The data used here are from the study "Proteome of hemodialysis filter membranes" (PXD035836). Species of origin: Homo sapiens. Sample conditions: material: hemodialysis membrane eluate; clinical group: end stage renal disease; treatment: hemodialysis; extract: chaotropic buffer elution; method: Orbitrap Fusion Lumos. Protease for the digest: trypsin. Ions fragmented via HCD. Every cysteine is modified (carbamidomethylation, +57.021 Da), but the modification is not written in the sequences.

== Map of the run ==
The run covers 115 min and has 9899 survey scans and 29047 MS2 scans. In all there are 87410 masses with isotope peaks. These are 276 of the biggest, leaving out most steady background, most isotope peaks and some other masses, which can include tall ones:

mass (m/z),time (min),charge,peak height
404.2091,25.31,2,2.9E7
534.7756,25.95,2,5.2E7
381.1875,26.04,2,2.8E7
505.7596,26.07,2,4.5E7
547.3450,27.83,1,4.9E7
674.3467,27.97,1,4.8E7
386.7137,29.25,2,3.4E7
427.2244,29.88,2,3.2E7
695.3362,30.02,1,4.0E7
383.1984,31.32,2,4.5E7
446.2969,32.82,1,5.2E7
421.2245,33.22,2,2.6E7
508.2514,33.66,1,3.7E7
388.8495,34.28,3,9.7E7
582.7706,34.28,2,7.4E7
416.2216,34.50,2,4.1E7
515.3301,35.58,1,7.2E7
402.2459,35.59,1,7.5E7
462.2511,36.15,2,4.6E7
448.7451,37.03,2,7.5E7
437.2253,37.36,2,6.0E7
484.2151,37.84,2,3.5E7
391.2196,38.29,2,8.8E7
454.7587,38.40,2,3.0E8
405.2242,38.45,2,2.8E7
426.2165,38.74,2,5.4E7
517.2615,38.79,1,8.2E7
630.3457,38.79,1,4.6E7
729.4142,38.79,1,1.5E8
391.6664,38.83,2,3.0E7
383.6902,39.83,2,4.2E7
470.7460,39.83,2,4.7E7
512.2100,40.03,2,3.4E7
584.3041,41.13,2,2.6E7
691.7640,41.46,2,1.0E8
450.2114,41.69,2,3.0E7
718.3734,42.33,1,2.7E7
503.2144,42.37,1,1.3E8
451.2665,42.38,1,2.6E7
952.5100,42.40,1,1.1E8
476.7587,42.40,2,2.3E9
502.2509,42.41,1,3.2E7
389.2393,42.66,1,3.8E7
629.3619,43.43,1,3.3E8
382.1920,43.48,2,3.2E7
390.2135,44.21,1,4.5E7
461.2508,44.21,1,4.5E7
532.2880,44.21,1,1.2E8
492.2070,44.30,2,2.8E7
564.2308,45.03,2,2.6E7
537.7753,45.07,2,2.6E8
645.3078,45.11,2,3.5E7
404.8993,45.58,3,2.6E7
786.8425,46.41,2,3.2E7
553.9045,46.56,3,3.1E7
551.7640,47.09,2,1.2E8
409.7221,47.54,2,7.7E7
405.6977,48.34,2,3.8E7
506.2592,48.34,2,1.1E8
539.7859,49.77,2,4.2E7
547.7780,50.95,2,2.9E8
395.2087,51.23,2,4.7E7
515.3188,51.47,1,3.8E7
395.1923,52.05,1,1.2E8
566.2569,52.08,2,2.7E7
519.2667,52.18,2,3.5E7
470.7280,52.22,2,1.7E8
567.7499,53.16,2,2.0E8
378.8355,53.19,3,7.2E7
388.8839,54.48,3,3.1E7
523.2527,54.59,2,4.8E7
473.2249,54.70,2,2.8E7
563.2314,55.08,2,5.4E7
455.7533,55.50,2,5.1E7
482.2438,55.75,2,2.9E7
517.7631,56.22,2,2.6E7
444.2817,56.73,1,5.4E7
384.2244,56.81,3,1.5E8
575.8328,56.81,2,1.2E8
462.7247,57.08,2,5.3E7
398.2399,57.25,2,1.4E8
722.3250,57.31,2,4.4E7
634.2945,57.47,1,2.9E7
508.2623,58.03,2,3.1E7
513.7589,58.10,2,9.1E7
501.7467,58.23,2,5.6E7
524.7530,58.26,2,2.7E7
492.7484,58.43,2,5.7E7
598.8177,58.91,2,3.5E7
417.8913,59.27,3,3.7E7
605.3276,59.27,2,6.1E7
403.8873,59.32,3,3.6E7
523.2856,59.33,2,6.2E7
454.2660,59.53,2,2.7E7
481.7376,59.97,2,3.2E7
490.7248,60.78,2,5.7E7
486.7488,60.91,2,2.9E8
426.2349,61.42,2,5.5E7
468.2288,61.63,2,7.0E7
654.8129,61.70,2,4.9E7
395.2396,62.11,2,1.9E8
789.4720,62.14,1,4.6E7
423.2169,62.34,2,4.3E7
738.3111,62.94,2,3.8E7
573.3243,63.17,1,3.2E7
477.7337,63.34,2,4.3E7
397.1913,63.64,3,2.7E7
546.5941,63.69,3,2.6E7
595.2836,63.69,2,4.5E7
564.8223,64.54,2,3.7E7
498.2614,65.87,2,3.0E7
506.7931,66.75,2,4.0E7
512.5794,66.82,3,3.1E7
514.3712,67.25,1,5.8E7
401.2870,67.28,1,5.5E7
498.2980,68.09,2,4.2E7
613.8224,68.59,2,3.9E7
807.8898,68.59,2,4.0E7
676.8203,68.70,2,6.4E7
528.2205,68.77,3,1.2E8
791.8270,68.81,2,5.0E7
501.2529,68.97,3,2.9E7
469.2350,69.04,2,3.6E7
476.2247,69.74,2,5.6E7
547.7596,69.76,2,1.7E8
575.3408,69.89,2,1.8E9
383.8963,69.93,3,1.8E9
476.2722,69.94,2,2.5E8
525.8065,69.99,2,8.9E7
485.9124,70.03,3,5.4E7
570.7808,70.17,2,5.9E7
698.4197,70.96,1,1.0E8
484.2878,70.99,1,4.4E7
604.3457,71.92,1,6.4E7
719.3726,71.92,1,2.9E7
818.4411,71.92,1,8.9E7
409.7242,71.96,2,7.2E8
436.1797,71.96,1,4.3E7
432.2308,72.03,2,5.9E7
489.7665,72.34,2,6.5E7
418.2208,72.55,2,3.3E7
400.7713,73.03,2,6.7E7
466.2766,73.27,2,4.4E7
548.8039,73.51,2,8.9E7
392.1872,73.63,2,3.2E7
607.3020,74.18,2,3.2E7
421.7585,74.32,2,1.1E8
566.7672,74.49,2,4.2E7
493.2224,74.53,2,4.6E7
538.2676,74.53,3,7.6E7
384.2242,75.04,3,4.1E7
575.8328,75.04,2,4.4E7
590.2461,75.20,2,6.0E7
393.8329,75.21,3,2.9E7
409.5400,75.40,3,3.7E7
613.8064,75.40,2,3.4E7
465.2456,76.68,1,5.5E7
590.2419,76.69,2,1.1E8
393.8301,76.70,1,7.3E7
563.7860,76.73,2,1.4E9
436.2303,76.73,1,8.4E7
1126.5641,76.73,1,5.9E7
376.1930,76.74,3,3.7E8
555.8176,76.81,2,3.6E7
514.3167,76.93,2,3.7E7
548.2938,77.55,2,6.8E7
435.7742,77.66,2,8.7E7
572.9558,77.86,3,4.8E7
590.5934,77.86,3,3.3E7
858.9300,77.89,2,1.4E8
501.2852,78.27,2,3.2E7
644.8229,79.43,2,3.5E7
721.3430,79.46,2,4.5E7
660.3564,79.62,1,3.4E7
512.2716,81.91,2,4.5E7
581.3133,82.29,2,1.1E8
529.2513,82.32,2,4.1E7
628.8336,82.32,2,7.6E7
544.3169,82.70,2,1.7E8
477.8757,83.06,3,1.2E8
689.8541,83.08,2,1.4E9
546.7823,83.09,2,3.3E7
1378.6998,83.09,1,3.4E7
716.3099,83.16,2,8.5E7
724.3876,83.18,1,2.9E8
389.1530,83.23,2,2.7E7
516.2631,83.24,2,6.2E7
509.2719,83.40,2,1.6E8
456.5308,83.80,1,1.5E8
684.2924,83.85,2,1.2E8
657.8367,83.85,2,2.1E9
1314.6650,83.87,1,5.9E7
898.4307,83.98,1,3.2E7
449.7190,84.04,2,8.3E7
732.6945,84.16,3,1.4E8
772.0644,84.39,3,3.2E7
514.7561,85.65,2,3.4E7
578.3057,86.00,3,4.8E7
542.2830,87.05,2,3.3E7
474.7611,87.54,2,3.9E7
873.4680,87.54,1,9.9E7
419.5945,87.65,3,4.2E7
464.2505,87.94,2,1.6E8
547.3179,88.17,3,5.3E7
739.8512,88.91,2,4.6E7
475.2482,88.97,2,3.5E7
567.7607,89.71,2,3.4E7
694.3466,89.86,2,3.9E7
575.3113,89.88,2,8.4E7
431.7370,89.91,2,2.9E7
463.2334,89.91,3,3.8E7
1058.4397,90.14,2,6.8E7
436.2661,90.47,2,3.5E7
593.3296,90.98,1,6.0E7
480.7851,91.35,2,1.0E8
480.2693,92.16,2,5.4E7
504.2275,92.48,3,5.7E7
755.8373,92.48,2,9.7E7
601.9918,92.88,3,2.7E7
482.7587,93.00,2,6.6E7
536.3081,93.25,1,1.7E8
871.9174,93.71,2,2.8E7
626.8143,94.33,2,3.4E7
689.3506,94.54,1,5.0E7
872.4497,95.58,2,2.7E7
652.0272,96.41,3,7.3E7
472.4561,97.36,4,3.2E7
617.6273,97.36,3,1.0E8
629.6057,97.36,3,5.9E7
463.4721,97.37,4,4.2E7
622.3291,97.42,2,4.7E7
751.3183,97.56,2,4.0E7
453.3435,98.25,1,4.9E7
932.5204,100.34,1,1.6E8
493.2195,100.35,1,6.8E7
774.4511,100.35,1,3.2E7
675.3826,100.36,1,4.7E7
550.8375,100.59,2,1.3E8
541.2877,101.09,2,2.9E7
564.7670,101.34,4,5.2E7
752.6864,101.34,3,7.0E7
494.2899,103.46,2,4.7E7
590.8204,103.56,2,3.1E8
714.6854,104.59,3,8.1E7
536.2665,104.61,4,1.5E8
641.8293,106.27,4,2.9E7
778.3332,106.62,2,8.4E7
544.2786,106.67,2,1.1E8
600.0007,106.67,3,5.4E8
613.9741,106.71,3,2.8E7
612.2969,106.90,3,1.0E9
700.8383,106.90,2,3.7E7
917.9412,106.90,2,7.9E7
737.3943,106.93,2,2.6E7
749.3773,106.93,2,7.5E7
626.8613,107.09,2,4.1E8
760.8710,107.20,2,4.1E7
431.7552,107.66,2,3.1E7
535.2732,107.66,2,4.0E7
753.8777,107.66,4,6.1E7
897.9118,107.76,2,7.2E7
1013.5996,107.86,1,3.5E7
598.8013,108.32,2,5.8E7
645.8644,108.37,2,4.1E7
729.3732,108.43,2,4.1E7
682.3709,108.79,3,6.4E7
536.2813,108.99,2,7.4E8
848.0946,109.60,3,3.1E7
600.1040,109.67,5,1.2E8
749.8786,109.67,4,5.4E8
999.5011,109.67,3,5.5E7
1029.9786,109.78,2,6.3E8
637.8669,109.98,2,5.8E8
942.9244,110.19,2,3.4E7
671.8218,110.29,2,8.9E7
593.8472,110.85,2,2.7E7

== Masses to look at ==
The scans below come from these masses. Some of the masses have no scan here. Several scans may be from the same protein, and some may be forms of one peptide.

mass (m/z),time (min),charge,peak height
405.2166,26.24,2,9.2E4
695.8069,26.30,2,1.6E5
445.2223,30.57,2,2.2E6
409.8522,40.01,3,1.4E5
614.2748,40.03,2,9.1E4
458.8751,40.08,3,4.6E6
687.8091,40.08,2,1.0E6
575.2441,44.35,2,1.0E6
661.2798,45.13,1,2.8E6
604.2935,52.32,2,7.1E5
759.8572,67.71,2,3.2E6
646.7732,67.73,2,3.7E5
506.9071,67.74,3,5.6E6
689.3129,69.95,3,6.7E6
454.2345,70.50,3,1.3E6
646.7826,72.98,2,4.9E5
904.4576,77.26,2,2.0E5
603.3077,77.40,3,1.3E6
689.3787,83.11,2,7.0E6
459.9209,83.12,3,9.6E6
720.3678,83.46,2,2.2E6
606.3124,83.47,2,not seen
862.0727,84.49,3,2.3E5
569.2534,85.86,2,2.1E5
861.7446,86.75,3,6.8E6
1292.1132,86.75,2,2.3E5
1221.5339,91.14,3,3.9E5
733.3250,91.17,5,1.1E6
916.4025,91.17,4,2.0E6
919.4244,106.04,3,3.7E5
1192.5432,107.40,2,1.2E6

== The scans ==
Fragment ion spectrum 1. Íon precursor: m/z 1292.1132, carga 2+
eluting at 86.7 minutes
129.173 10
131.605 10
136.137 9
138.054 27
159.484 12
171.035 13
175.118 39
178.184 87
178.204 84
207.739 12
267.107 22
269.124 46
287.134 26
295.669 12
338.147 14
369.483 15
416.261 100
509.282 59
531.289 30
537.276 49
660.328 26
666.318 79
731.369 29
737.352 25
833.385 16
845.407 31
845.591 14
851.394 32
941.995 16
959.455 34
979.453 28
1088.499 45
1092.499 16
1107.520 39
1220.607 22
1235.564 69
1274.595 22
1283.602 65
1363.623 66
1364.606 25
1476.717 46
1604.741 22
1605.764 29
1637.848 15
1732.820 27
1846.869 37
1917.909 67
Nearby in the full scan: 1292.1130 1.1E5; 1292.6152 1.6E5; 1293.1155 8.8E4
Proposed sequence: GTQLHEANQQLQFENNAEDLQR
Assignment confidence: very strong
Source protein: Spectrin alpha chain, erythrocytic 1 (SPTA1, P02549)
Peaks accounted for: 175.118 is y1+; 267.107 is internal HE; 269.124 is b3-H2O+; 287.134 is b3+; 338.147 is internal HEA; 416.261 is y3+; 509.282 is a5+; 531.289 is y4+; 537.276 is b5+; 660.328 is y5+; 666.318 is b6+; 731.369 is y6+; 737.352 is b7+; 833.385 is b8-H2O+; 845.407 is y7+; 851.394 is b8+; 959.455 is y8+; 979.453 is b9+; 1088.499 is y9+; 1092.499 is y18++; 1107.520 is b10+; 1220.607 is b11+; 1235.564 is y10+; 1283.602 is parent-NH3++; 1363.623 is y11+; 1476.717 is y12+; 1604.741 is y13+; 1732.820 is y14+; 1846.869 is y15+; 1917.909 is y16+

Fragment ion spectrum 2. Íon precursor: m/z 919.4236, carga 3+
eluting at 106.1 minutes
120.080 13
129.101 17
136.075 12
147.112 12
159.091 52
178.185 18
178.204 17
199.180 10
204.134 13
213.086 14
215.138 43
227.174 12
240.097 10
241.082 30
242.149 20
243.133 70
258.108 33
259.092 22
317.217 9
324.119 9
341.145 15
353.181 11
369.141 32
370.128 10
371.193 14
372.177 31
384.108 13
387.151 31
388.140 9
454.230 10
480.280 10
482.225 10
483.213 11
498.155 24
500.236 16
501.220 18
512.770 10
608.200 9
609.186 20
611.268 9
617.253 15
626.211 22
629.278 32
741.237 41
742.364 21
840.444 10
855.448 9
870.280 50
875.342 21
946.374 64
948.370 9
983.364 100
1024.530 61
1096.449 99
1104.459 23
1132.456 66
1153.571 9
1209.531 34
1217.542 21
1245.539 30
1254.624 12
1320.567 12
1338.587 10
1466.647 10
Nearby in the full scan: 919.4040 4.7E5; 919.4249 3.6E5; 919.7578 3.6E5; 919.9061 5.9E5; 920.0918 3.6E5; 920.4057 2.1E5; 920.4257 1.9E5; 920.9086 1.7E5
Proposed sequence: RDTEDEEAWIQETEPSATSTYLGK
Assignment confidence: very strong
Source protein: Spectrin alpha chain, erythrocytic 1 (SPTA1, P02549)
Peaks accounted for: 129.101 is y1-H2O+; 136.075 is imm(Y); 147.112 is y1+; 159.091 is imm(W); 204.134 is y2+; 317.217 is y3+; 353.181 is internal IQE-H2O; 371.193 is internal IQE; 480.280 is y4+; 512.770 is y10++; 617.253 is b5+; 840.444 is y8+; 875.342 is b7+; 946.374 is b8+; 1024.530 is y10+; 1104.459 is a9+; 1132.456 is b9+; 1153.571 is y11+; 1217.542 is a10+; 1245.539 is b10+; 1254.624 is y12+

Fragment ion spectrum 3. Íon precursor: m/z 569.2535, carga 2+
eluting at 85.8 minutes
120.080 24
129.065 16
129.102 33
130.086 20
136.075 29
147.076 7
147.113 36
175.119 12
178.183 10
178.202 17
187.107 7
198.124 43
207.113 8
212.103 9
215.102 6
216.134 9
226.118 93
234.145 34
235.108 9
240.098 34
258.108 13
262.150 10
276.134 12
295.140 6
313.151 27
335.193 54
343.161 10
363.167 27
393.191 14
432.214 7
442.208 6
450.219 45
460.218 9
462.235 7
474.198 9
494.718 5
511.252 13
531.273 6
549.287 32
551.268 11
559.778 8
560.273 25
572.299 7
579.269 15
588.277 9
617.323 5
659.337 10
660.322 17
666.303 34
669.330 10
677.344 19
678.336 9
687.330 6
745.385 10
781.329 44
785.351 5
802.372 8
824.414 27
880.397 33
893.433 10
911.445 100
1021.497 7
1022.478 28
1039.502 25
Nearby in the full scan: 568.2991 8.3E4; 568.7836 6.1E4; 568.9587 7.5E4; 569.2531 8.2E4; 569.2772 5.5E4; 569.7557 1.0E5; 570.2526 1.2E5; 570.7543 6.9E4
Proposed sequence: EQVDSWMSR
Assignment confidence: very strong
Source protein: Spectrin alpha chain, erythrocytic 1 (SPTA1, P02549)
Peaks accounted for: 175.119 is y1+; 240.098 is b2-H2O+; 258.108 is b2+; 262.150 is y2+; 393.191 is y3+; 579.269 is y4+; 666.303 is y5+; 781.329 is y6+; 880.397 is y7+

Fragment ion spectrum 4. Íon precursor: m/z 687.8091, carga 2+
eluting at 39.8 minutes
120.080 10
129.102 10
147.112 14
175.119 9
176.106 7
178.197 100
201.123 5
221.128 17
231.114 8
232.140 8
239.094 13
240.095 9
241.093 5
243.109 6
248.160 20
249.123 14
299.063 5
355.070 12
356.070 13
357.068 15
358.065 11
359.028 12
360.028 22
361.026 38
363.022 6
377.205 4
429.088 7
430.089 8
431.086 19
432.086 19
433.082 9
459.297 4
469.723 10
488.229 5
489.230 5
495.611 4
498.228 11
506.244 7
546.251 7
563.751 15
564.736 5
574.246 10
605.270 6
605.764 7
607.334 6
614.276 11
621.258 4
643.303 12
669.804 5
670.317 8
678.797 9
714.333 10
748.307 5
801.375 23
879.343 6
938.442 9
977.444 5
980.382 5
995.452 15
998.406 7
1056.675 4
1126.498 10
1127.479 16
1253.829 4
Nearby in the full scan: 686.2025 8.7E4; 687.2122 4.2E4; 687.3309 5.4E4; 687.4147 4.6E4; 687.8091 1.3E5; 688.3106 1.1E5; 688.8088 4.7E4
Proposed sequence: FTMGHSAHEETK
Assignment confidence: very strong
Source protein: Spectrin alpha chain, erythrocytic 1 (SPTA1, P02549)
Peaks accounted for: 120.080 is imm(F); 129.102 is y1-H2O+; 147.112 is y1+; 221.128 is a2+; 231.114 is b2-H2O+; 248.160 is y2+; 249.123 is b2+; 377.205 is y3+; 469.723 is y8++; 488.229 is y4-H2O+; 489.230 is y9-H2O++; 498.228 is y9++; 506.244 is y4+; 546.251 is a5+; 563.751 is y10++; 574.246 is b5+; 605.270 is y11-H2O++; 605.764 is y11-NH3++; 614.276 is y11++; 643.303 is y5+; 678.797 is parent-H2O++; 714.333 is y6+; 801.375 is y7+; 938.442 is y8+; 977.444 is y9-H2O+; 995.452 is y9+; 998.406 is b9+; 1126.498 is y10+; 1127.479 is b10+

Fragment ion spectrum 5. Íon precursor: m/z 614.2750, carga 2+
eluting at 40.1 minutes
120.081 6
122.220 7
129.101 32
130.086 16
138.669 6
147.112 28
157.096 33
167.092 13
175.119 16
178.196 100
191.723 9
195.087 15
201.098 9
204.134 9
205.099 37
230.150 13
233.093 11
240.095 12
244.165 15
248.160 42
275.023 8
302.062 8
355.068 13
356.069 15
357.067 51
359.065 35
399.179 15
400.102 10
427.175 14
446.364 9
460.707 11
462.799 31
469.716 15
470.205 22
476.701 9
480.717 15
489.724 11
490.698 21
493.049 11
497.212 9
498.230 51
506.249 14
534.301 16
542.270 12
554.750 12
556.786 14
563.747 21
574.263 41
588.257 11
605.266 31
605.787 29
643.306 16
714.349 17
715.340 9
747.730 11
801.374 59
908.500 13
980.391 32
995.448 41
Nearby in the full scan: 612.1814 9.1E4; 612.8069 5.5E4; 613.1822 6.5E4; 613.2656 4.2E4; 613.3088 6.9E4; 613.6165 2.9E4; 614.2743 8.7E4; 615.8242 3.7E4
Relative to scan 4, this peptide measures about 147.07 Da lighter. The peaks in common include that scan's y4+, y5+, y6+, y7+, y8++, y9+, y9++ and y10++. Shifted by that mass: that scan's b5+ to 427.175 (b4+ here), b10+ to 980.391 (b9+ here).
Proposed sequence: TMGHSAHEETK
Assignment confidence: very strong
Source protein: Spectrin alpha chain, erythrocytic 1 (SPTA1, P02549)
Peaks accounted for: 129.101 is y1-H2O+; 130.086 is y1-NH3+; 147.112 is y1+; 167.092 is internal GH-CO; 195.087 is internal GH; 205.099 is a2+; 230.150 is y2-H2O+; 233.093 is b2+; 248.160 is y2+; 399.179 is a4+; 427.175 is b4+; 460.707 is y8-H2O++; 469.716 is y8++; 489.724 is y9-NH3++; 490.698 is b9++; 498.230 is y9++; 506.249 is y4+; 554.750 is y10-H2O++; 563.747 is y10++; 605.266 is parent-H2O++; 643.306 is y5+; 714.349 is y6+; 801.374 is y7+; 980.391 is b9+; 995.448 is y9+

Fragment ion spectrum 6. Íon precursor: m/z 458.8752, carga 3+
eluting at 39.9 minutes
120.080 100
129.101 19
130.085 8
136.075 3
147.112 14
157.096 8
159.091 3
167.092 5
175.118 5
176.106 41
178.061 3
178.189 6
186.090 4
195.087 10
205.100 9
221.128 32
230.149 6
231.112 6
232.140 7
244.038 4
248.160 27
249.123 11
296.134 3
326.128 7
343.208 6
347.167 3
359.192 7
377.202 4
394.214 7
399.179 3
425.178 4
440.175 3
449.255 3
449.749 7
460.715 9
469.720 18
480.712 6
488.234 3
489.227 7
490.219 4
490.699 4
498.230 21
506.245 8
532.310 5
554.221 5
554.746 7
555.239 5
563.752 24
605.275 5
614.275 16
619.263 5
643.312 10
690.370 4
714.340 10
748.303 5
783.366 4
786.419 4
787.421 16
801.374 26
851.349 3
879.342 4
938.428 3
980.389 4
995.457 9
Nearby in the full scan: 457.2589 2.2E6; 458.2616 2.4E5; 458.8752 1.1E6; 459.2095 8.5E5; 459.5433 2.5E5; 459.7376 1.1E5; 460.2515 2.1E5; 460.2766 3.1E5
The same neutral mass as scan 4, at another charge and at about the same time. Shared peaks include scan 4's y6+, y7+, y8+, y8++, y9+, y9++, y10++ and y11++.
Proposed sequence: FTMGHSAHEETK
Assignment confidence: very strong
Source protein: Spectrin alpha chain, erythrocytic 1 (SPTA1, P02549)
Peaks accounted for: 120.080 is imm(F); 129.101 is y1-H2O+; 130.085 is y1-NH3+; 147.112 is y1+; 167.092 is internal GH-CO; 195.087 is internal GH; 221.128 is a2+; 230.149 is y2-H2O+; 231.112 is b2-H2O+; 248.160 is y2+; 249.123 is b2+; 296.134 is internal HSA; 326.128 is internal MGH; 359.192 is y3-H2O+; 377.202 is y3+; 425.178 is internal SAHE; 460.715 is y8-H2O++; 469.720 is y8++; 488.234 is y4-H2O+; 498.230 is y9++; 506.245 is y4+; 554.746 is y10-H2O++; 555.239 is y10-NH3++; 563.752 is y10++; 614.275 is y11++; 714.340 is y6+; 783.366 is y7-H2O+; 801.374 is y7+; 938.428 is y8+; 995.457 is y9+

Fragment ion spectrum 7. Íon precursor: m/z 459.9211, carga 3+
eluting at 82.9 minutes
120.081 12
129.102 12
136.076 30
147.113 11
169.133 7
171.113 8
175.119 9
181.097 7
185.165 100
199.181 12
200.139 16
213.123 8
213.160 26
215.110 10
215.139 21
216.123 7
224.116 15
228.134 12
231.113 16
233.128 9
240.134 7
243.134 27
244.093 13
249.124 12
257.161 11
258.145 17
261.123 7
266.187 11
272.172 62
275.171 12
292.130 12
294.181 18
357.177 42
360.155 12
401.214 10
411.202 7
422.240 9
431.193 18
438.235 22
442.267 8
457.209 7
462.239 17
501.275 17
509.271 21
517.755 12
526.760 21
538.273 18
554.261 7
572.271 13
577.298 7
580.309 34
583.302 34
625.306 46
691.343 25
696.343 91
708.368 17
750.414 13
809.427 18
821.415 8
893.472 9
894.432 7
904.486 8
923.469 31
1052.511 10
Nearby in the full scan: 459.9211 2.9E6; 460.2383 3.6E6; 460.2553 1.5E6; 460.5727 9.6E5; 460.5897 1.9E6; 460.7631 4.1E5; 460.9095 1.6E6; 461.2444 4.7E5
Proposed sequence: VILENIASHEPR
Assignment confidence: very strong
Source protein: Spectrin alpha chain, erythrocytic 1 (SPTA1, P02549)
Peaks accounted for: 175.119 is y1+; 185.165 is a2+; 200.139 is internal NI-CO; 213.160 is b2+; 215.139 is internal LE-CO; 228.134 is internal NI; 243.134 is internal LE; 244.093 is internal EN; 272.172 is y2+; 357.177 is internal LEN; 401.214 is y3+; 462.239 is y8++; 517.755 is y9-H2O++; 526.760 is y9++; 538.273 is y4+; 583.302 is y10++; 625.306 is y5+; 696.343 is y6+; 809.427 is y7+; 923.469 is y8+; 1052.511 is y9+
Apparently also in the isolation window: EFTPPVQAAYQK, 3+, precursor 460.24. Ions: 147.113 is y1+; 275.171 is y2+; 438.235 is y3+; 509.271 is y4+; 572.271 is b5+; 580.309 is y5+; 708.368 is y6+; 904.486 is y8+

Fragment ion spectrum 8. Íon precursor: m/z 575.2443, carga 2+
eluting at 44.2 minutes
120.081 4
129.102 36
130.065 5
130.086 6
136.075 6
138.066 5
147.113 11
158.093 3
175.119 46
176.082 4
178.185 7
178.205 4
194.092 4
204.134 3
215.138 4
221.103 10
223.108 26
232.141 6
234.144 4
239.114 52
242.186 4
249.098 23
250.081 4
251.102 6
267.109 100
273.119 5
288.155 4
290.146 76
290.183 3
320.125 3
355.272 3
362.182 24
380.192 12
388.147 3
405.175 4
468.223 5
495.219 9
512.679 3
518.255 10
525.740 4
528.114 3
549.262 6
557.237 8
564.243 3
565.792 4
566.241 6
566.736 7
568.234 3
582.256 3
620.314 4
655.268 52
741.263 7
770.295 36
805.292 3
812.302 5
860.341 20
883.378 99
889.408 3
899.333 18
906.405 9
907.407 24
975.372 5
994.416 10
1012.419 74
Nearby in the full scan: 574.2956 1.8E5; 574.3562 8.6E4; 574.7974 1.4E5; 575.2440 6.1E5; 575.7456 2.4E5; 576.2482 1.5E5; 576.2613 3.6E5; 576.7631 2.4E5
Proposed sequence: HEIDSYDDR
Assignment confidence: very strong
Source protein: Spectrin alpha chain, erythrocytic 1 (SPTA1, P02549)
Peaks accounted for: 136.075 is imm(Y); 158.093 is y1-NH3+; 175.119 is y1+; 223.108 is internal SY-CO; 239.114 is a2+; 249.098 is b2-H2O+; 251.102 is internal SY; 267.109 is b2+; 273.119 is y2-NH3+; 290.146 is y2+; 362.182 is b3-H2O+; 380.192 is b3+; 388.147 is y3-NH3+; 405.175 is y3+; 495.219 is b4+; 564.243 is b5-H2O+; 566.241 is parent-H2O++; 566.736 is parent-NH3++; 568.234 is y4+; 582.256 is b5+; 655.268 is y5+; 770.295 is y6+; 860.341 is b7+; 883.378 is y7+; 975.372 is b8+; 994.416 is y8-H2O+; 1012.419 is y8+

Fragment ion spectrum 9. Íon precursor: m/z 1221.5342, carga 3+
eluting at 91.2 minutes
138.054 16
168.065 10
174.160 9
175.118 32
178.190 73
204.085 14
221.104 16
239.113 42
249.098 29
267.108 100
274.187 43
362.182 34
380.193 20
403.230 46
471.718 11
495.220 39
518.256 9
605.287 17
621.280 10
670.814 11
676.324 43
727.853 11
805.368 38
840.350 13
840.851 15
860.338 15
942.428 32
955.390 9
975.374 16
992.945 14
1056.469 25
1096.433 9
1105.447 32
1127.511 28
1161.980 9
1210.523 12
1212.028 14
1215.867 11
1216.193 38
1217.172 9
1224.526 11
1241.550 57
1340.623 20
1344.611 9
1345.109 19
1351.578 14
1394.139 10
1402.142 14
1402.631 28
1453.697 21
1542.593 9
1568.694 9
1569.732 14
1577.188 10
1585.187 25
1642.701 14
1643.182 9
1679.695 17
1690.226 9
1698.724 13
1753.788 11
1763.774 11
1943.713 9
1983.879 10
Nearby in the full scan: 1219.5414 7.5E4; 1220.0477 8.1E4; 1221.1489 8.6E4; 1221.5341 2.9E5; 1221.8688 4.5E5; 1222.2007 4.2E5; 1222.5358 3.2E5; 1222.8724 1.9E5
Compared with scan 8, the neutral mass is about 2513.11 Da heavier. Recurring here: scan 8's b2+, b3+, b4+, b7+, b8+ and y1+.
Proposed sequence: HEIDSYDDRFQSADETGQDLVNANHEASDEVR
Assignment confidence: very strong
Source protein: Spectrin alpha chain, erythrocytic 1 (SPTA1, P02549)
Peaks accounted for: 175.118 is y1+; 239.113 is a2+; 249.098 is b2-H2O+; 267.108 is b2+; 274.187 is y2+; 362.182 is b3-H2O+; 380.193 is b3+; 403.230 is y3+; 471.718 is y8++; 495.220 is b4+; 518.256 is y4+; 605.287 is y5+; 621.280 is y11++; 670.814 is y12++; 676.324 is y6+; 805.368 is y7+; 840.350 is b14++; 840.851 is b14++ isotope; 860.338 is b7+; 942.428 is y8+; 955.390 is b16++; 975.374 is b8+; 1056.469 is y9+; 1096.433 is b19-H2O++; 1105.447 is b19++; 1127.511 is y10+; 1161.980 is b20++; 1215.867 is parent-NH3+++; 1216.193 is parent-NH3+++ isotope; 1224.526 is y11-NH3+; 1241.550 is y11+; 1340.623 is y12+; 1344.611 is y24++; 1345.109 is y24++ isotope; 1402.142 is y25++; 1402.631 is y25++ isotope; 1453.697 is y13+; 1679.695 is b14+; 1690.226 is y30-NH3++; 1698.724 is y30++; 1753.788 is y16+; 1983.879 is y18+

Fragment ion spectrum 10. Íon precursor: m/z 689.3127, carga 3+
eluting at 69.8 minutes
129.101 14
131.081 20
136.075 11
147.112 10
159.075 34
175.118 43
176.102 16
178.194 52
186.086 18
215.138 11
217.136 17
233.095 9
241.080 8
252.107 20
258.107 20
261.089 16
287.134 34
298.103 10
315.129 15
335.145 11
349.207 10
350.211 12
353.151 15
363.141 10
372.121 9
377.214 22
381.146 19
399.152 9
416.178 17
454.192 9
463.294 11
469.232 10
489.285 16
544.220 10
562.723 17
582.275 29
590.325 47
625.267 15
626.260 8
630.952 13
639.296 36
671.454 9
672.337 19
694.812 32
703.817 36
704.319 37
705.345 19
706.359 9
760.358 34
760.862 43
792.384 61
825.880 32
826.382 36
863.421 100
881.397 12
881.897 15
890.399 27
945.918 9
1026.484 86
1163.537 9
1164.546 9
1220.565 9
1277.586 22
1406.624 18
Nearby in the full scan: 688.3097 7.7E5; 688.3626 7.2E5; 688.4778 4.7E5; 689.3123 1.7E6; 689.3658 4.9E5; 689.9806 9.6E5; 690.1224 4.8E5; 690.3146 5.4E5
Proposed sequence: TGQEMIEGGHYASDNVTTR
Assignment confidence: very strong
Source protein: Spectrin alpha chain, erythrocytic 1 (SPTA1, P02549)
Peaks accounted for: 131.081 is a2+; 136.075 is imm(Y); 159.075 is b2+; 175.118 is y1+; 186.086 is internal GQ; 233.095 is internal EM-CO; 252.107 is internal GGH; 258.107 is internal QE; 261.089 is internal EM; 287.134 is b3+; 315.129 is internal GQE; 377.214 is y3+; 399.152 is b4-NH3+; 416.178 is b4+; 582.275 is y10++; 590.325 is y5+; 639.296 is y12++; 694.812 is y13-H2O++; 703.817 is y13++; 704.319 is y13++ isotope; 705.345 is y6+; 760.358 is y14++; 760.862 is y14++ isotope; 792.384 is y7+; 825.880 is y15++; 826.382 is y15++ isotope; 863.421 is y8+; 881.397 is y16-H2O++; 881.897 is y16-H2O++ isotope; 890.399 is y16++; 945.918 is y17-NH3++; 1026.484 is y9+; 1163.537 is y10+; 1164.546 is y10+ isotope; 1220.565 is y11+; 1277.586 is y12+; 1406.624 is y13+

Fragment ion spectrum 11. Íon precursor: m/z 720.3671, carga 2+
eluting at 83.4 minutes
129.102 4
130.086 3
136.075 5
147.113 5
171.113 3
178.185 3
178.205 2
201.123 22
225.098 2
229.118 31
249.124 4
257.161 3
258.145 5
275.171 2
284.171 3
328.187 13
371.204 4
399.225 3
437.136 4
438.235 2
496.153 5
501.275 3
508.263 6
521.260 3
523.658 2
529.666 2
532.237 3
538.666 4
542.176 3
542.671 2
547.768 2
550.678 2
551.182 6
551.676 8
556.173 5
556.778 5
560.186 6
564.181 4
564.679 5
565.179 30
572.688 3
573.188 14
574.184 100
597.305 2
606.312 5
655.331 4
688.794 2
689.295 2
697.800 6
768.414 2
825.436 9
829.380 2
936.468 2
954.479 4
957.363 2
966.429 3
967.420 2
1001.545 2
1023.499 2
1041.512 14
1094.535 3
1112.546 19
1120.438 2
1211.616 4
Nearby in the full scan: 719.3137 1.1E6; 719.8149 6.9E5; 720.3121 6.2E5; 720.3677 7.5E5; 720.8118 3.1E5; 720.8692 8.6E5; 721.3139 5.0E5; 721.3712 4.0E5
Proposed sequence: DLVASEGLFHSHK
Assignment confidence: very strong
Source protein: Spectrin alpha chain, erythrocytic 1 (SPTA1, P02549)
Peaks accounted for: 129.102 is y1-H2O+; 130.086 is y1-NH3+; 147.113 is y1+; 201.123 is a2+; 229.118 is b2+; 258.145 is internal VAS; 284.171 is y2+; 328.187 is b3+; 371.204 is y3+; 399.225 is b4+; 508.263 is y4+; 521.260 is y9++; 547.768 is y10-H2O++; 556.778 is y10++; 597.305 is y11-H2O++; 606.312 is y11++; 655.331 is y5+; 768.414 is y6+; 825.436 is y7+; 936.468 is y8-H2O+; 954.479 is y8+; 1023.499 is y9-H2O+; 1041.512 is y9+; 1094.535 is y10-H2O+; 1112.546 is y10+; 1211.616 is y11+

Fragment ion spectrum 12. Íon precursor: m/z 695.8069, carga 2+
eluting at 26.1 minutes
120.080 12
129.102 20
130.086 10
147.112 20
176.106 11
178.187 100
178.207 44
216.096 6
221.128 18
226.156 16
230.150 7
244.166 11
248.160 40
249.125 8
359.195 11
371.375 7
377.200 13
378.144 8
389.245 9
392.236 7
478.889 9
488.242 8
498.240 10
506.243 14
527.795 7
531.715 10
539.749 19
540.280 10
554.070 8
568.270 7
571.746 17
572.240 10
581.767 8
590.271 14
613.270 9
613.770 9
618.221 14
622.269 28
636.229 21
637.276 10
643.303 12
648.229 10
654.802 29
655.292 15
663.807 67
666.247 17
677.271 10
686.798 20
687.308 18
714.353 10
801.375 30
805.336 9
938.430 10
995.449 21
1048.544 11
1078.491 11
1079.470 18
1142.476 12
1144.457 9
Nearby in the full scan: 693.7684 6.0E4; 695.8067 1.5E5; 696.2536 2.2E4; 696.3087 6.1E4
Relative to scan 6, the neutral mass is about 16.00 Da heavier. Shared peaks include scan 6's y2+, y3+, y4+, y6+, y7+, y8+, y9+ and y9++. Moved by the same mass, divided by the ion's charge: scan 6's y10++ to 571.746, y11++ to 622.269.
Proposed sequence: FTM(ox)GHSAHEETK
Assignment confidence: very strong
Source protein: Spectrin alpha chain, erythrocytic 1 (SPTA1, P02549)
Peaks accounted for: 120.080 is imm(F); 129.102 is y1-H2O+; 130.086 is y1-NH3+; 147.112 is y1+; 221.128 is a2+; 230.150 is y2-H2O+; 248.160 is y2+; 249.125 is b2+; 359.195 is y3-H2O+; 377.200 is y3+; 378.144 is b3-H2O+; 488.242 is y4-H2O+; 498.240 is y9++; 506.243 is y4+; 539.749 is y10-CH4SO++; 571.746 is y10++; 572.240 is b10++; 590.271 is y11-CH4SO++; 613.270 is y11-H2O++; 613.770 is y11-NH3++; 622.269 is y11++; 643.303 is y5+; 663.807 is parent-CH4SO++; 677.271 is b6+; 686.798 is parent-H2O++; 714.353 is y6+; 801.375 is y7+; 938.430 is y8+; 995.449 is y9+; 1078.491 is y10-CH4SO+; 1142.476 is y10+

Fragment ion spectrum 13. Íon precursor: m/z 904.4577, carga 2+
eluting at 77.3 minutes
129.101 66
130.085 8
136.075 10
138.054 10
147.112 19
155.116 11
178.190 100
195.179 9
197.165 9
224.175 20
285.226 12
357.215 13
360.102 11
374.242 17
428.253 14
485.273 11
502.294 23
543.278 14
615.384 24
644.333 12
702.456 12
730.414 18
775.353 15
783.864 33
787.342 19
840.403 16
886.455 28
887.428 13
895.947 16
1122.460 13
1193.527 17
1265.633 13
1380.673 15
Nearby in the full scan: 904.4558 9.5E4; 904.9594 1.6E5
Proposed sequence: KLADDEDYKDIQNLK
Assignment confidence: very strong
Source protein: Spectrin alpha chain, erythrocytic 1 (SPTA1, P02549)
Peaks accounted for: 129.101 is y1-H2O+; 130.085 is y1-NH3+; 136.075 is imm(Y); 147.112 is y1+; 224.175 is b2-H2O+; 285.226 is a3+; 357.215 is y3-NH3+; 360.102 is internal DDE; 374.242 is y3+; 428.253 is b4+; 485.273 is y4-NH3+; 502.294 is y4+; 543.278 is b5+; 615.384 is y5+; 730.414 is y6+; 775.353 is y13-NH3++; 783.864 is y13++; 787.342 is b7+; 840.403 is y14++; 895.947 is parent-NH3++; 1193.527 is b10+; 1265.633 is y10+; 1380.673 is y11+

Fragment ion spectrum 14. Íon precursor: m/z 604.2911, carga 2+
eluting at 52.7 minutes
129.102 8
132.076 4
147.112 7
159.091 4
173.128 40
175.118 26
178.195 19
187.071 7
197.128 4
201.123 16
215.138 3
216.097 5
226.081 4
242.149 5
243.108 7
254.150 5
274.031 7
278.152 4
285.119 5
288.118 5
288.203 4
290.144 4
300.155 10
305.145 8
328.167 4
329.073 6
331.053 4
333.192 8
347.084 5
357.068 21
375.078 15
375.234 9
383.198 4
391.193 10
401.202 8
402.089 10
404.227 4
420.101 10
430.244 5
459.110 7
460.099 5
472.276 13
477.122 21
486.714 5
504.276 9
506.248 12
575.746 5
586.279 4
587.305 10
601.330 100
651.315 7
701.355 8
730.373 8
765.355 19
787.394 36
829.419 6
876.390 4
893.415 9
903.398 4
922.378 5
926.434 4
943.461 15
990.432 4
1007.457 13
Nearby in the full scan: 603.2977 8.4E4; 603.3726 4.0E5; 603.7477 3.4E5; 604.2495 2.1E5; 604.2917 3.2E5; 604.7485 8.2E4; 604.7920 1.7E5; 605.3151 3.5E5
Proposed sequence: SLNQNM(ox)ESLR
Assignment confidence: very strong
Source protein: Spectrin alpha chain, erythrocytic 1 (SPTA1, P02549)
Peaks accounted for: 173.128 is a2+; 175.118 is y1+; 201.123 is b2+; 288.203 is y2+; 375.234 is y3+; 504.276 is y4+; 651.315 is y5+; 701.355 is y6-CH4SO+; 765.355 is y6+; 829.419 is y7-CH4SO+; 876.390 is y7-NH3+; 893.415 is y7+; 943.461 is y8-CH4SO+; 990.432 is y8-NH3+; 1007.457 is y8+

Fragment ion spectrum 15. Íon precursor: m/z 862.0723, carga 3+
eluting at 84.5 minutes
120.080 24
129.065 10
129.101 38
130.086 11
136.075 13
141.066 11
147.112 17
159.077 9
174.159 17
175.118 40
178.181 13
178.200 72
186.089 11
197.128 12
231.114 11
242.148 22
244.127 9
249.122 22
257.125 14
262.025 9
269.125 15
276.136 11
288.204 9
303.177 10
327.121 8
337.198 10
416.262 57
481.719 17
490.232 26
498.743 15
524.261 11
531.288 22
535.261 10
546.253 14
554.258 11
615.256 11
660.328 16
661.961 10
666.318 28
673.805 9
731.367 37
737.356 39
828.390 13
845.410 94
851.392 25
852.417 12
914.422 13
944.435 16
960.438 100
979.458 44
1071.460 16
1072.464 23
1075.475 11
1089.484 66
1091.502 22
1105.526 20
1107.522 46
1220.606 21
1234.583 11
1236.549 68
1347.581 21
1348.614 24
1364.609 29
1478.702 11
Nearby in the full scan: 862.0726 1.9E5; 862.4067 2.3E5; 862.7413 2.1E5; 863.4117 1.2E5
Against scan 1, this peptide measures about 0.98 Da heavier. Recurring here: scan 1's b10+, b11+, y1+, y3+, y4+, y5+, y6+ and y7+. Moved by the same mass: scan 1's y8+ to 960.438, y9+ to 1089.484, y10+ to 1236.549, y11+ to 1364.609.
Proposed sequence: GTQLHEANQQLQFEN(deam)NAEDLQR
Assignment confidence: very strong
Source protein: Spectrin alpha chain, erythrocytic 1 (SPTA1, P02549)
Peaks accounted for: 120.080 is imm(F); 141.066 is b2-H2O+; 159.077 is b2+; 175.118 is y1+; 242.148 is internal QL; 257.125 is internal QQ; 269.125 is b3-H2O+; 276.136 is internal QF; 303.177 is y2+; 416.262 is y3+; 481.719 is b9-NH3++; 490.232 is b9++; 531.288 is y4+; 554.258 is b10++; 660.328 is y5+; 666.318 is b6+; 673.805 is y11-H2O++; 731.367 is y6+; 737.356 is b7+; 828.390 is y7-NH3+; 845.410 is y7+; 851.392 is b8+; 960.438 is y8+; 979.458 is b9+; 1071.460 is y9-H2O+; 1072.464 is y9-NH3+; 1089.484 is y9+; 1107.522 is b10+; 1220.606 is b11+; 1236.549 is y10+; 1347.581 is y11-NH3+; 1364.609 is y11+; 1478.702 is b13-NH3+

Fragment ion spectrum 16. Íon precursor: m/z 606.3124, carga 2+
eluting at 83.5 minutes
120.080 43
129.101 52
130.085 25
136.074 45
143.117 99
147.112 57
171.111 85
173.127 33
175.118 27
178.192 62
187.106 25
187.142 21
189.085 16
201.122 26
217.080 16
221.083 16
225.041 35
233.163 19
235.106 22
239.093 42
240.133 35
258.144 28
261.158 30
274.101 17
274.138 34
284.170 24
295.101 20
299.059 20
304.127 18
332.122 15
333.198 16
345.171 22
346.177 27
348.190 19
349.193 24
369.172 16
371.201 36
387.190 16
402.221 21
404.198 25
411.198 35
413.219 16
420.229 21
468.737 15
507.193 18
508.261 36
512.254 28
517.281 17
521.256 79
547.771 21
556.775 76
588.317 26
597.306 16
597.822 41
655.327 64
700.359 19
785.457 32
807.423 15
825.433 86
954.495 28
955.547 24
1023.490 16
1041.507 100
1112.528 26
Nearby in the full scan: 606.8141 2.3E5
Relative to scan 11, this peptide measures about 228.11 Da lighter. Recurring here: scan 11's y2+, y3+, y4+, y5+, y7+, y9+, y9++ and y10++. Moved by the same mass: scan 11's b4+ to 171.111 (b2+ here).
Proposed sequence: VASEGLFHSHK
Assignment confidence: very strong
Source protein: Spectrin alpha chain, erythrocytic 1 (SPTA1, P02549)
Peaks accounted for: 120.080 is imm(F); 129.101 is y1-H2O+; 130.085 is y1-NH3+; 143.117 is a2+; 147.112 is y1+; 171.111 is b2+; 189.085 is internal SE-CO; 217.080 is internal SE; 233.163 is internal LF-CO; 240.133 is b3-H2O+; 258.144 is b3+; 261.158 is internal LF; 274.101 is internal SEG; 284.170 is y2+; 369.172 is b4-H2O+; 371.201 is y3+; 387.190 is b4+; 413.219 is y7++; 468.737 is y8-H2O++; 508.261 is y4+; 512.254 is y9-H2O++; 521.256 is y9++; 547.771 is y10-H2O++; 556.775 is y10++; 597.306 is parent-H2O++; 655.327 is y5+; 807.423 is y7-H2O+; 825.433 is y7+; 1023.490 is y9-H2O+; 1041.507 is y9+

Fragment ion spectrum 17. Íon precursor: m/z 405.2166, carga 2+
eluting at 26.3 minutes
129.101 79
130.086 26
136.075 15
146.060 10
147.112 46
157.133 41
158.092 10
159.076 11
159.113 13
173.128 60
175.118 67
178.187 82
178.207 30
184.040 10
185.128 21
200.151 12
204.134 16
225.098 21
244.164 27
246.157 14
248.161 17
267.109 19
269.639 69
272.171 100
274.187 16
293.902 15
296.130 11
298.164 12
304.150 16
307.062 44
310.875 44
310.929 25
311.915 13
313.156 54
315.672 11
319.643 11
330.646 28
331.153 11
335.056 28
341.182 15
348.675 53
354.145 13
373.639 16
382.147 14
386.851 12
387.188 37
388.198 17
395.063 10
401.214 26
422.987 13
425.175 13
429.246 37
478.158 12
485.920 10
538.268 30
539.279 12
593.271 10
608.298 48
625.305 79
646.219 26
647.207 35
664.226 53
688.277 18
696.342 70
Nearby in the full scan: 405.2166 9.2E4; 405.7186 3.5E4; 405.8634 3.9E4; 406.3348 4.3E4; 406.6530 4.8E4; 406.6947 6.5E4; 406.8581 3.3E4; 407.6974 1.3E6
Compared with scan 7, the neutral mass is about 568.32 Da lighter. Shared peaks include scan 7's y1+, y2+, y3+, y5+ and y6+.
Proposed sequence: IASHEPR
Assignment confidence: strong
Source protein: Spectrin alpha chain, erythrocytic 1 (SPTA1, P02549)
Peaks accounted for: 157.133 is a2+; 158.092 is y1-NH3+; 175.118 is y1+; 185.128 is b2+; 244.164 is a3+; 272.171 is y2+; 304.150 is y5-H2O++; 313.156 is y5++; 348.675 is y6++; 401.214 is y3+; 425.175 is internal ASHE; 625.305 is y5+; 696.342 is y6+

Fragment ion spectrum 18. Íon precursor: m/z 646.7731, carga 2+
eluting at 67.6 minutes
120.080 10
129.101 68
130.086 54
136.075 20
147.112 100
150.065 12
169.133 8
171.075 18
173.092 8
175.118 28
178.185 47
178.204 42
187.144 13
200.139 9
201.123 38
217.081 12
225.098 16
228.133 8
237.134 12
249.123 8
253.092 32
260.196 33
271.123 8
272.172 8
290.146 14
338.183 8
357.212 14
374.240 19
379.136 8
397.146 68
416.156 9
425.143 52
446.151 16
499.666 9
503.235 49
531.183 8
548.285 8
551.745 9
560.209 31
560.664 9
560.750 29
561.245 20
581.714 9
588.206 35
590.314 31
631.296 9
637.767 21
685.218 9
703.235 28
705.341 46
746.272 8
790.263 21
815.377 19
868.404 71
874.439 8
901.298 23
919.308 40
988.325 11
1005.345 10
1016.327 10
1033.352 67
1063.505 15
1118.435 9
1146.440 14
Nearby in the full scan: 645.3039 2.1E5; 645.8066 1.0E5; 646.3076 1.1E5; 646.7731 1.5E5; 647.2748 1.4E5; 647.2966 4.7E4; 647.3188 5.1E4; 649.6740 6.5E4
Proposed sequence: GDDHYDSENIK
Assignment confidence: very strong
Source protein: Spectrin alpha chain, erythrocytic 1 (SPTA1, P02549)
Peaks accounted for: 129.101 is y1-H2O+; 130.086 is y1-NH3+; 136.075 is imm(Y); 147.112 is y1+; 200.139 is internal NI-CO; 217.081 is internal SE; 225.098 is internal DH-CO; 228.133 is internal NI; 253.092 is internal DH; 260.196 is y2+; 357.212 is y3-NH3+; 374.240 is y3+; 397.146 is a4+; 416.156 is internal DHY; 425.143 is b4+; 446.151 is internal DSEN; 503.235 is y8++; 531.183 is internal DDHY; 551.745 is y9-H2O++; 560.209 is a5+; 560.750 is y9++; 588.206 is b5+; 590.314 is y5+; 637.767 is parent-H2O++; 685.218 is b6-H2O+; 703.235 is b6+; 705.341 is y6+; 790.263 is b7+; 868.404 is y7+; 901.298 is b8-H2O+; 919.308 is b8+; 1016.327 is b9-NH3+; 1033.352 is b9+; 1118.435 is a10+; 1146.440 is b10+

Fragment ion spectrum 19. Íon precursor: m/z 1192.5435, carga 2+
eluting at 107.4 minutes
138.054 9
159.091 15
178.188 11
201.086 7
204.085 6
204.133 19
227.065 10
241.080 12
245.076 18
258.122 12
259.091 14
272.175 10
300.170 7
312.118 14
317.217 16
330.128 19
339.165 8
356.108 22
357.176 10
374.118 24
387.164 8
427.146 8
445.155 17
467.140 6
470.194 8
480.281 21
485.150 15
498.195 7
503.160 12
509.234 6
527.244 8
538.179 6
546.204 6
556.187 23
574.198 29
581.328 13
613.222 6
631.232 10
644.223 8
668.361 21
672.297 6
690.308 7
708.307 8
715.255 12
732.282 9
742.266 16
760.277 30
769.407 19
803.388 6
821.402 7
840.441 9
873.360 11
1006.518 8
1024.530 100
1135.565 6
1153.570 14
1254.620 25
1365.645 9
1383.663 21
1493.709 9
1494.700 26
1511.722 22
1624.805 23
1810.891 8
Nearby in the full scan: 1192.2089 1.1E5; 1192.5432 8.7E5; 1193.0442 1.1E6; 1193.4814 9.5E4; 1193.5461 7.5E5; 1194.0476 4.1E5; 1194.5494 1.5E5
Against scan 2, this peptide measures about 372.18 Da lighter. Recurring here: that scan's y2+, y3+, y4+, y8+, y10+, y11+ and y12+. Moved by the same mass: that scan's b5+ to 245.076 (b2+ here), b7+ to 503.160 (b4+ here), b8+ to 574.198 (b5+ here), b9+ to 760.277 (b6+ here), b10+ to 873.360 (b7+ here).
Proposed sequence: EDEEAWIQETEPSATSTYLGK
Assignment confidence: very strong
Source protein: Spectrin alpha chain, erythrocytic 1 (SPTA1, P02549)
Peaks accounted for: 159.091 is imm(W); 201.086 is internal EA; 204.133 is y2+; 227.065 is b2-H2O+; 241.080 is internal EE-H2O; 245.076 is b2+; 258.122 is internal AW; 259.091 is internal EE; 272.175 is internal WI-CO; 300.170 is internal WI; 312.118 is internal EEA-H2O; 317.217 is y3+; 330.128 is internal EEA; 356.108 is b3-H2O+; 357.176 is internal PSAT; 374.118 is b3+; 387.164 is internal EAW; 445.155 is internal DEEA; 480.281 is y4+; 485.150 is b4-H2O+; 503.160 is b4+; 546.204 is a5+; 556.187 is b5-H2O+; 574.198 is b5+; 581.328 is y5+; 668.361 is y6+; 732.282 is a6+; 742.266 is b6-H2O+; 760.277 is b6+; 769.407 is y7+; 840.441 is y8+; 873.360 is b7+; 1006.518 is y10-H2O+; 1024.530 is y10+; 1135.565 is y11-H2O+; 1153.570 is y11+; 1254.620 is y12+; 1365.645 is y13-H2O+; 1383.663 is y13+; 1493.709 is y14-H2O+; 1494.700 is y14-NH3+; 1511.722 is y14+; 1624.805 is y15+; 1810.891 is y16+

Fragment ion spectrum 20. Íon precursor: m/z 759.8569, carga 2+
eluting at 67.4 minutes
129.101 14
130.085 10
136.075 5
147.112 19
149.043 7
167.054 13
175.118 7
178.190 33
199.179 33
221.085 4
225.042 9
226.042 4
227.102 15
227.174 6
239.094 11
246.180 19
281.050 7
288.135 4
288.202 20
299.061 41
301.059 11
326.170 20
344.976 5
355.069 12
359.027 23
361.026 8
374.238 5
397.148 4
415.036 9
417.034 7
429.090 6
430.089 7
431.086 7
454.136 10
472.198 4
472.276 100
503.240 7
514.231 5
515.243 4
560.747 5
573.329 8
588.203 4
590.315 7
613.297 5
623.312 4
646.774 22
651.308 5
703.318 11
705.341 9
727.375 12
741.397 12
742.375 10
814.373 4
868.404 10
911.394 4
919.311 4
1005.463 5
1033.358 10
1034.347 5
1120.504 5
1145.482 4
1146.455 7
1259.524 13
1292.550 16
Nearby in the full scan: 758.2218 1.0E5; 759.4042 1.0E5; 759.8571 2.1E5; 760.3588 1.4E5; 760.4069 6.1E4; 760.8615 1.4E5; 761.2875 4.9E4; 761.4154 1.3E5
Relative to scan 18, the neutral mass is about 226.17 Da heavier. The two peak together, so the shorter may have broken off the longer in the ion source. Shared peaks include that scan's y1+, y3+, y5+, y6+, y7+, y8++ and y9++. Shifted by that mass: that scan's b4+ to 651.308 (b6+ here), b5+ to 814.373 (b7+ here), b8+ to 1145.482 (b10+ here), b9+ to 1259.524 (b11+ here).
Proposed sequence: LIGDDHYDSENIK
Assignment confidence: very strong
Source protein: Spectrin alpha chain, erythrocytic 1 (SPTA1, P02549)
Peaks accounted for: 129.101 is y1-H2O+; 130.085 is y1-NH3+; 136.075 is imm(Y); 147.112 is y1+; 199.179 is a2+; 227.174 is b2+; 374.238 is y3+; 503.240 is y8++; 560.747 is y9++; 590.315 is y5+; 623.312 is a6+; 646.774 is y11++; 651.308 is b6+; 703.318 is y12++; 705.341 is y6+; 814.373 is b7+; 868.404 is y7+; 911.394 is b8-H2O+; 1005.463 is y8+; 1120.504 is y9+; 1145.482 is b10+; 1259.524 is b11+; 1292.550 is y11+

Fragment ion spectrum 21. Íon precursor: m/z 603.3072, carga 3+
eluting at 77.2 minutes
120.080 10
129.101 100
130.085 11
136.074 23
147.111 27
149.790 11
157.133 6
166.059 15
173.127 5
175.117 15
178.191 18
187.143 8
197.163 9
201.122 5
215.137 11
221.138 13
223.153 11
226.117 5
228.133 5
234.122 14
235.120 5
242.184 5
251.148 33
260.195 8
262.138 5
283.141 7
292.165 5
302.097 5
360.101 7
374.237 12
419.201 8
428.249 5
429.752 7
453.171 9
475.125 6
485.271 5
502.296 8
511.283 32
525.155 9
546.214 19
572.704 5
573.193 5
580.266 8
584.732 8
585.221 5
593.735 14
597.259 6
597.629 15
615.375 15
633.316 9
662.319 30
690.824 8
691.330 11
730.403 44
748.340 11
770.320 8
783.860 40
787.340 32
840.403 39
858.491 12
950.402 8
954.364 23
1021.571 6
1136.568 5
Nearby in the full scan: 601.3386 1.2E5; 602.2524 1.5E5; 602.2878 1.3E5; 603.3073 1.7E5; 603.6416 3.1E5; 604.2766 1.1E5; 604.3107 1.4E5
Same neutral mass as scan 13, in a different charge state and at about the same time. Shared peaks include that scan's b7+, y1+, y3+, y4+, y5+, y6+, y13++ and y14++.
Proposed sequence: KLADDEDYKDIQNLK
Assignment confidence: very strong
Source protein: Spectrin alpha chain, erythrocytic 1 (SPTA1, P02549)
Peaks accounted for: 129.101 is y1-H2O+; 130.085 is y1-NH3+; 136.074 is imm(Y); 147.111 is y1+; 228.133 is internal NL; 242.184 is b2+; 260.195 is y2+; 292.165 is internal YK; 302.097 is internal ADD; 360.101 is internal DDE; 374.237 is y3+; 428.249 is b4+; 429.752 is y7++; 475.125 is internal DDED; 485.271 is y4-NH3+; 502.296 is y4+; 511.283 is y8++; 597.259 is b10++; 597.629 is parent-NH3+++; 615.375 is y5+; 633.316 is y10++; 690.824 is y11++; 691.330 is y11++ isotope; 730.403 is y6+; 748.340 is y12++; 770.320 is b7-NH3+; 783.860 is y13++; 787.340 is b7+; 840.403 is y14++; 858.491 is y7+; 950.402 is b8+

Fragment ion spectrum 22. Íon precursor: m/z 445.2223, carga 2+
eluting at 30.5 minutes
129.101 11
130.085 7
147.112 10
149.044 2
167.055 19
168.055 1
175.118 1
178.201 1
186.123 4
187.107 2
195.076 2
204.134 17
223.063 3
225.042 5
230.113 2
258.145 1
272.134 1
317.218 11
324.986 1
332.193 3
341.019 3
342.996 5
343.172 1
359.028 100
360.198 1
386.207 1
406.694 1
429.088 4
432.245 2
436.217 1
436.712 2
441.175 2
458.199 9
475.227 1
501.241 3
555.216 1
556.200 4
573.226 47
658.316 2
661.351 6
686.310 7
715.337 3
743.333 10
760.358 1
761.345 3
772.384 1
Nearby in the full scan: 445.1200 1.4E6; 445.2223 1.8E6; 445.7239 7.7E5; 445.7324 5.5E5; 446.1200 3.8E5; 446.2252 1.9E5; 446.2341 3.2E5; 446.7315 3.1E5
Proposed sequence: RDADDLGK
Assignment confidence: very strong
Source protein: Spectrin alpha chain, erythrocytic 1 (SPTA1, P02549)
Peaks accounted for: 129.101 is y1-H2O+; 130.085 is y1-NH3+; 147.112 is y1+; 186.123 is y2-H2O+; 187.107 is y2-NH3+; 204.134 is y2+; 272.134 is b2+; 317.218 is y3+; 343.172 is b3+; 432.245 is y4+; 436.217 is parent-H2O++; 436.712 is parent-NH3++; 441.175 is b4-NH3+; 458.199 is b4+; 555.216 is b5-H2O+; 556.200 is b5-NH3+; 573.226 is b5+; 658.316 is a6+; 686.310 is b6+; 715.337 is a7+; 743.333 is b7+

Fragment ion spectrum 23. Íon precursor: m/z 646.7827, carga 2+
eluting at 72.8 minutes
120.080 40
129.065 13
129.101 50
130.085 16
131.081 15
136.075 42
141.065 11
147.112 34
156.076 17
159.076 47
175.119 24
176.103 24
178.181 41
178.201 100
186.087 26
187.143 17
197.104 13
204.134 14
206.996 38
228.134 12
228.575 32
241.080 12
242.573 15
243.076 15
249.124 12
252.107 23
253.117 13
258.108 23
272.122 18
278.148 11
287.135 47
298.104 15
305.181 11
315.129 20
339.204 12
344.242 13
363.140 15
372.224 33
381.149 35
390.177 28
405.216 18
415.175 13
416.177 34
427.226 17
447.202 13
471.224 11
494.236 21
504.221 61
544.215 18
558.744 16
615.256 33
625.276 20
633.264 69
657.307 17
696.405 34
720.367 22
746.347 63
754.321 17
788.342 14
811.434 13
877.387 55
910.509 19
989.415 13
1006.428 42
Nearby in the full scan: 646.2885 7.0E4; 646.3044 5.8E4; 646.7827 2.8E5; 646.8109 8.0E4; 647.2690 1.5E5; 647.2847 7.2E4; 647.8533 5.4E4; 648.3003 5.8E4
Relative to scan 10, the neutral mass is about 773.37 Da lighter. The peaks in common include that scan's b2+, b3+ and b4+. Moved by the same mass: scan 10's y9+ to 253.117 (y2+ here), y10+ to 390.177 (y3+ here), y11+ to 447.202 (y4+ here), y12+ to 504.221 (y5+ here), y13+ to 633.264 (y6+ here).
Proposed sequence: TGQEMIEGGHYA
Assignment confidence: very strong
Source protein: Spectrin alpha chain, erythrocytic 1 (SPTA1, P02549)
Peaks accounted for: 131.081 is a2+; 136.075 is imm(Y); 141.065 is b2-H2O+; 159.076 is b2+; 252.107 is internal GGH; 253.117 is y2+; 287.135 is b3+; 315.129 is internal GQE; 381.149 is internal EGGH; 390.177 is y3+; 415.175 is internal GGHY; 416.177 is b4+; 447.202 is y4+; 504.221 is y5+; 558.744 is y10-H2O++; 615.256 is y6-H2O+; 633.264 is y6+; 746.347 is y7+; 877.387 is y8+; 1006.428 is y9+

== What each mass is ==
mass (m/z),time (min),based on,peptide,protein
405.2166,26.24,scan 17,IASHEPR,SPTA1
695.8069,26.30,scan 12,FTM(ox)GHSAHEETK,SPTA1
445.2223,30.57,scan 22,RDADDLGK,SPTA1
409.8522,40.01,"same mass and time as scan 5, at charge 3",TMGHSAHEETK,SPTA1
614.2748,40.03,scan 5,TMGHSAHEETK,SPTA1
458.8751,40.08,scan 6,FTMGHSAHEETK,SPTA1
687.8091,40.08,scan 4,FTMGHSAHEETK,SPTA1
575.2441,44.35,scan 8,HEIDSYDDR,SPTA1
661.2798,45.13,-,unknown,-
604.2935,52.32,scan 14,SLNQNM(ox)ESLR,SPTA1
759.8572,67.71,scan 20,LIGDDHYDSENIK,SPTA1
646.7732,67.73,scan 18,GDDHYDSENIK,SPTA1
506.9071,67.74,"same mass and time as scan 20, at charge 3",LIGDDHYDSENIK,SPTA1
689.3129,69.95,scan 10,TGQEMIEGGHYASDNVTTR,SPTA1
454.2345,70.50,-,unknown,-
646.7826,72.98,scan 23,TGQEMIEGGHYA,SPTA1
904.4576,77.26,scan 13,KLADDEDYKDIQNLK,SPTA1
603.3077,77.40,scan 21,KLADDEDYKDIQNLK,SPTA1
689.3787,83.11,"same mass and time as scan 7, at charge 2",VILENIASHEPR,SPTA1
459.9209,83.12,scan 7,VILENIASHEPR,SPTA1
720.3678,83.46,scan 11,DLVASEGLFHSHK,SPTA1
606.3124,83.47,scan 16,VASEGLFHSHK,SPTA1
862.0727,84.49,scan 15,GTQLHEANQQLQFEN(deam)NAEDLQR,SPTA1
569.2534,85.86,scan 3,EQVDSWMSR,SPTA1
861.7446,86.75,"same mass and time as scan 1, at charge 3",GTQLHEANQQLQFENNAEDLQR,SPTA1
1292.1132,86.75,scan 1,GTQLHEANQQLQFENNAEDLQR,SPTA1
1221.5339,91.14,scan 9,HEIDSYDDRFQSADETGQDLVNANHEASDEVR,SPTA1
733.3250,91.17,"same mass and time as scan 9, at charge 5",HEIDSYDDRFQSADETGQDLVNANHEASDEVR,SPTA1
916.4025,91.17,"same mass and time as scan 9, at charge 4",HEIDSYDDRFQSADETGQDLVNANHEASDEVR,SPTA1
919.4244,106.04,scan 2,RDTEDEEAWIQETEPSATSTYLGK,SPTA1
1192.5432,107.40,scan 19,EDEEAWIQETEPSATSTYLGK,SPTA1

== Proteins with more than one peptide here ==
- Scans 1, 2, 3, 4, 5, 6, 7, 8, 9, 10, 11, 12, 13, 14, 15, 16, 17, 18, 19, 20, 21, 22 and 23: 19 peptides of Spectrin alpha chain, erythrocytic 1 (SPTA1, P02549). These scans cover residues 60-67, 119-130, 295-307, 417-448, 486-494, 542-554, 603-617, 643-661, 680-701, 800-823, 837-848 and 876-885 of its 2419 residues.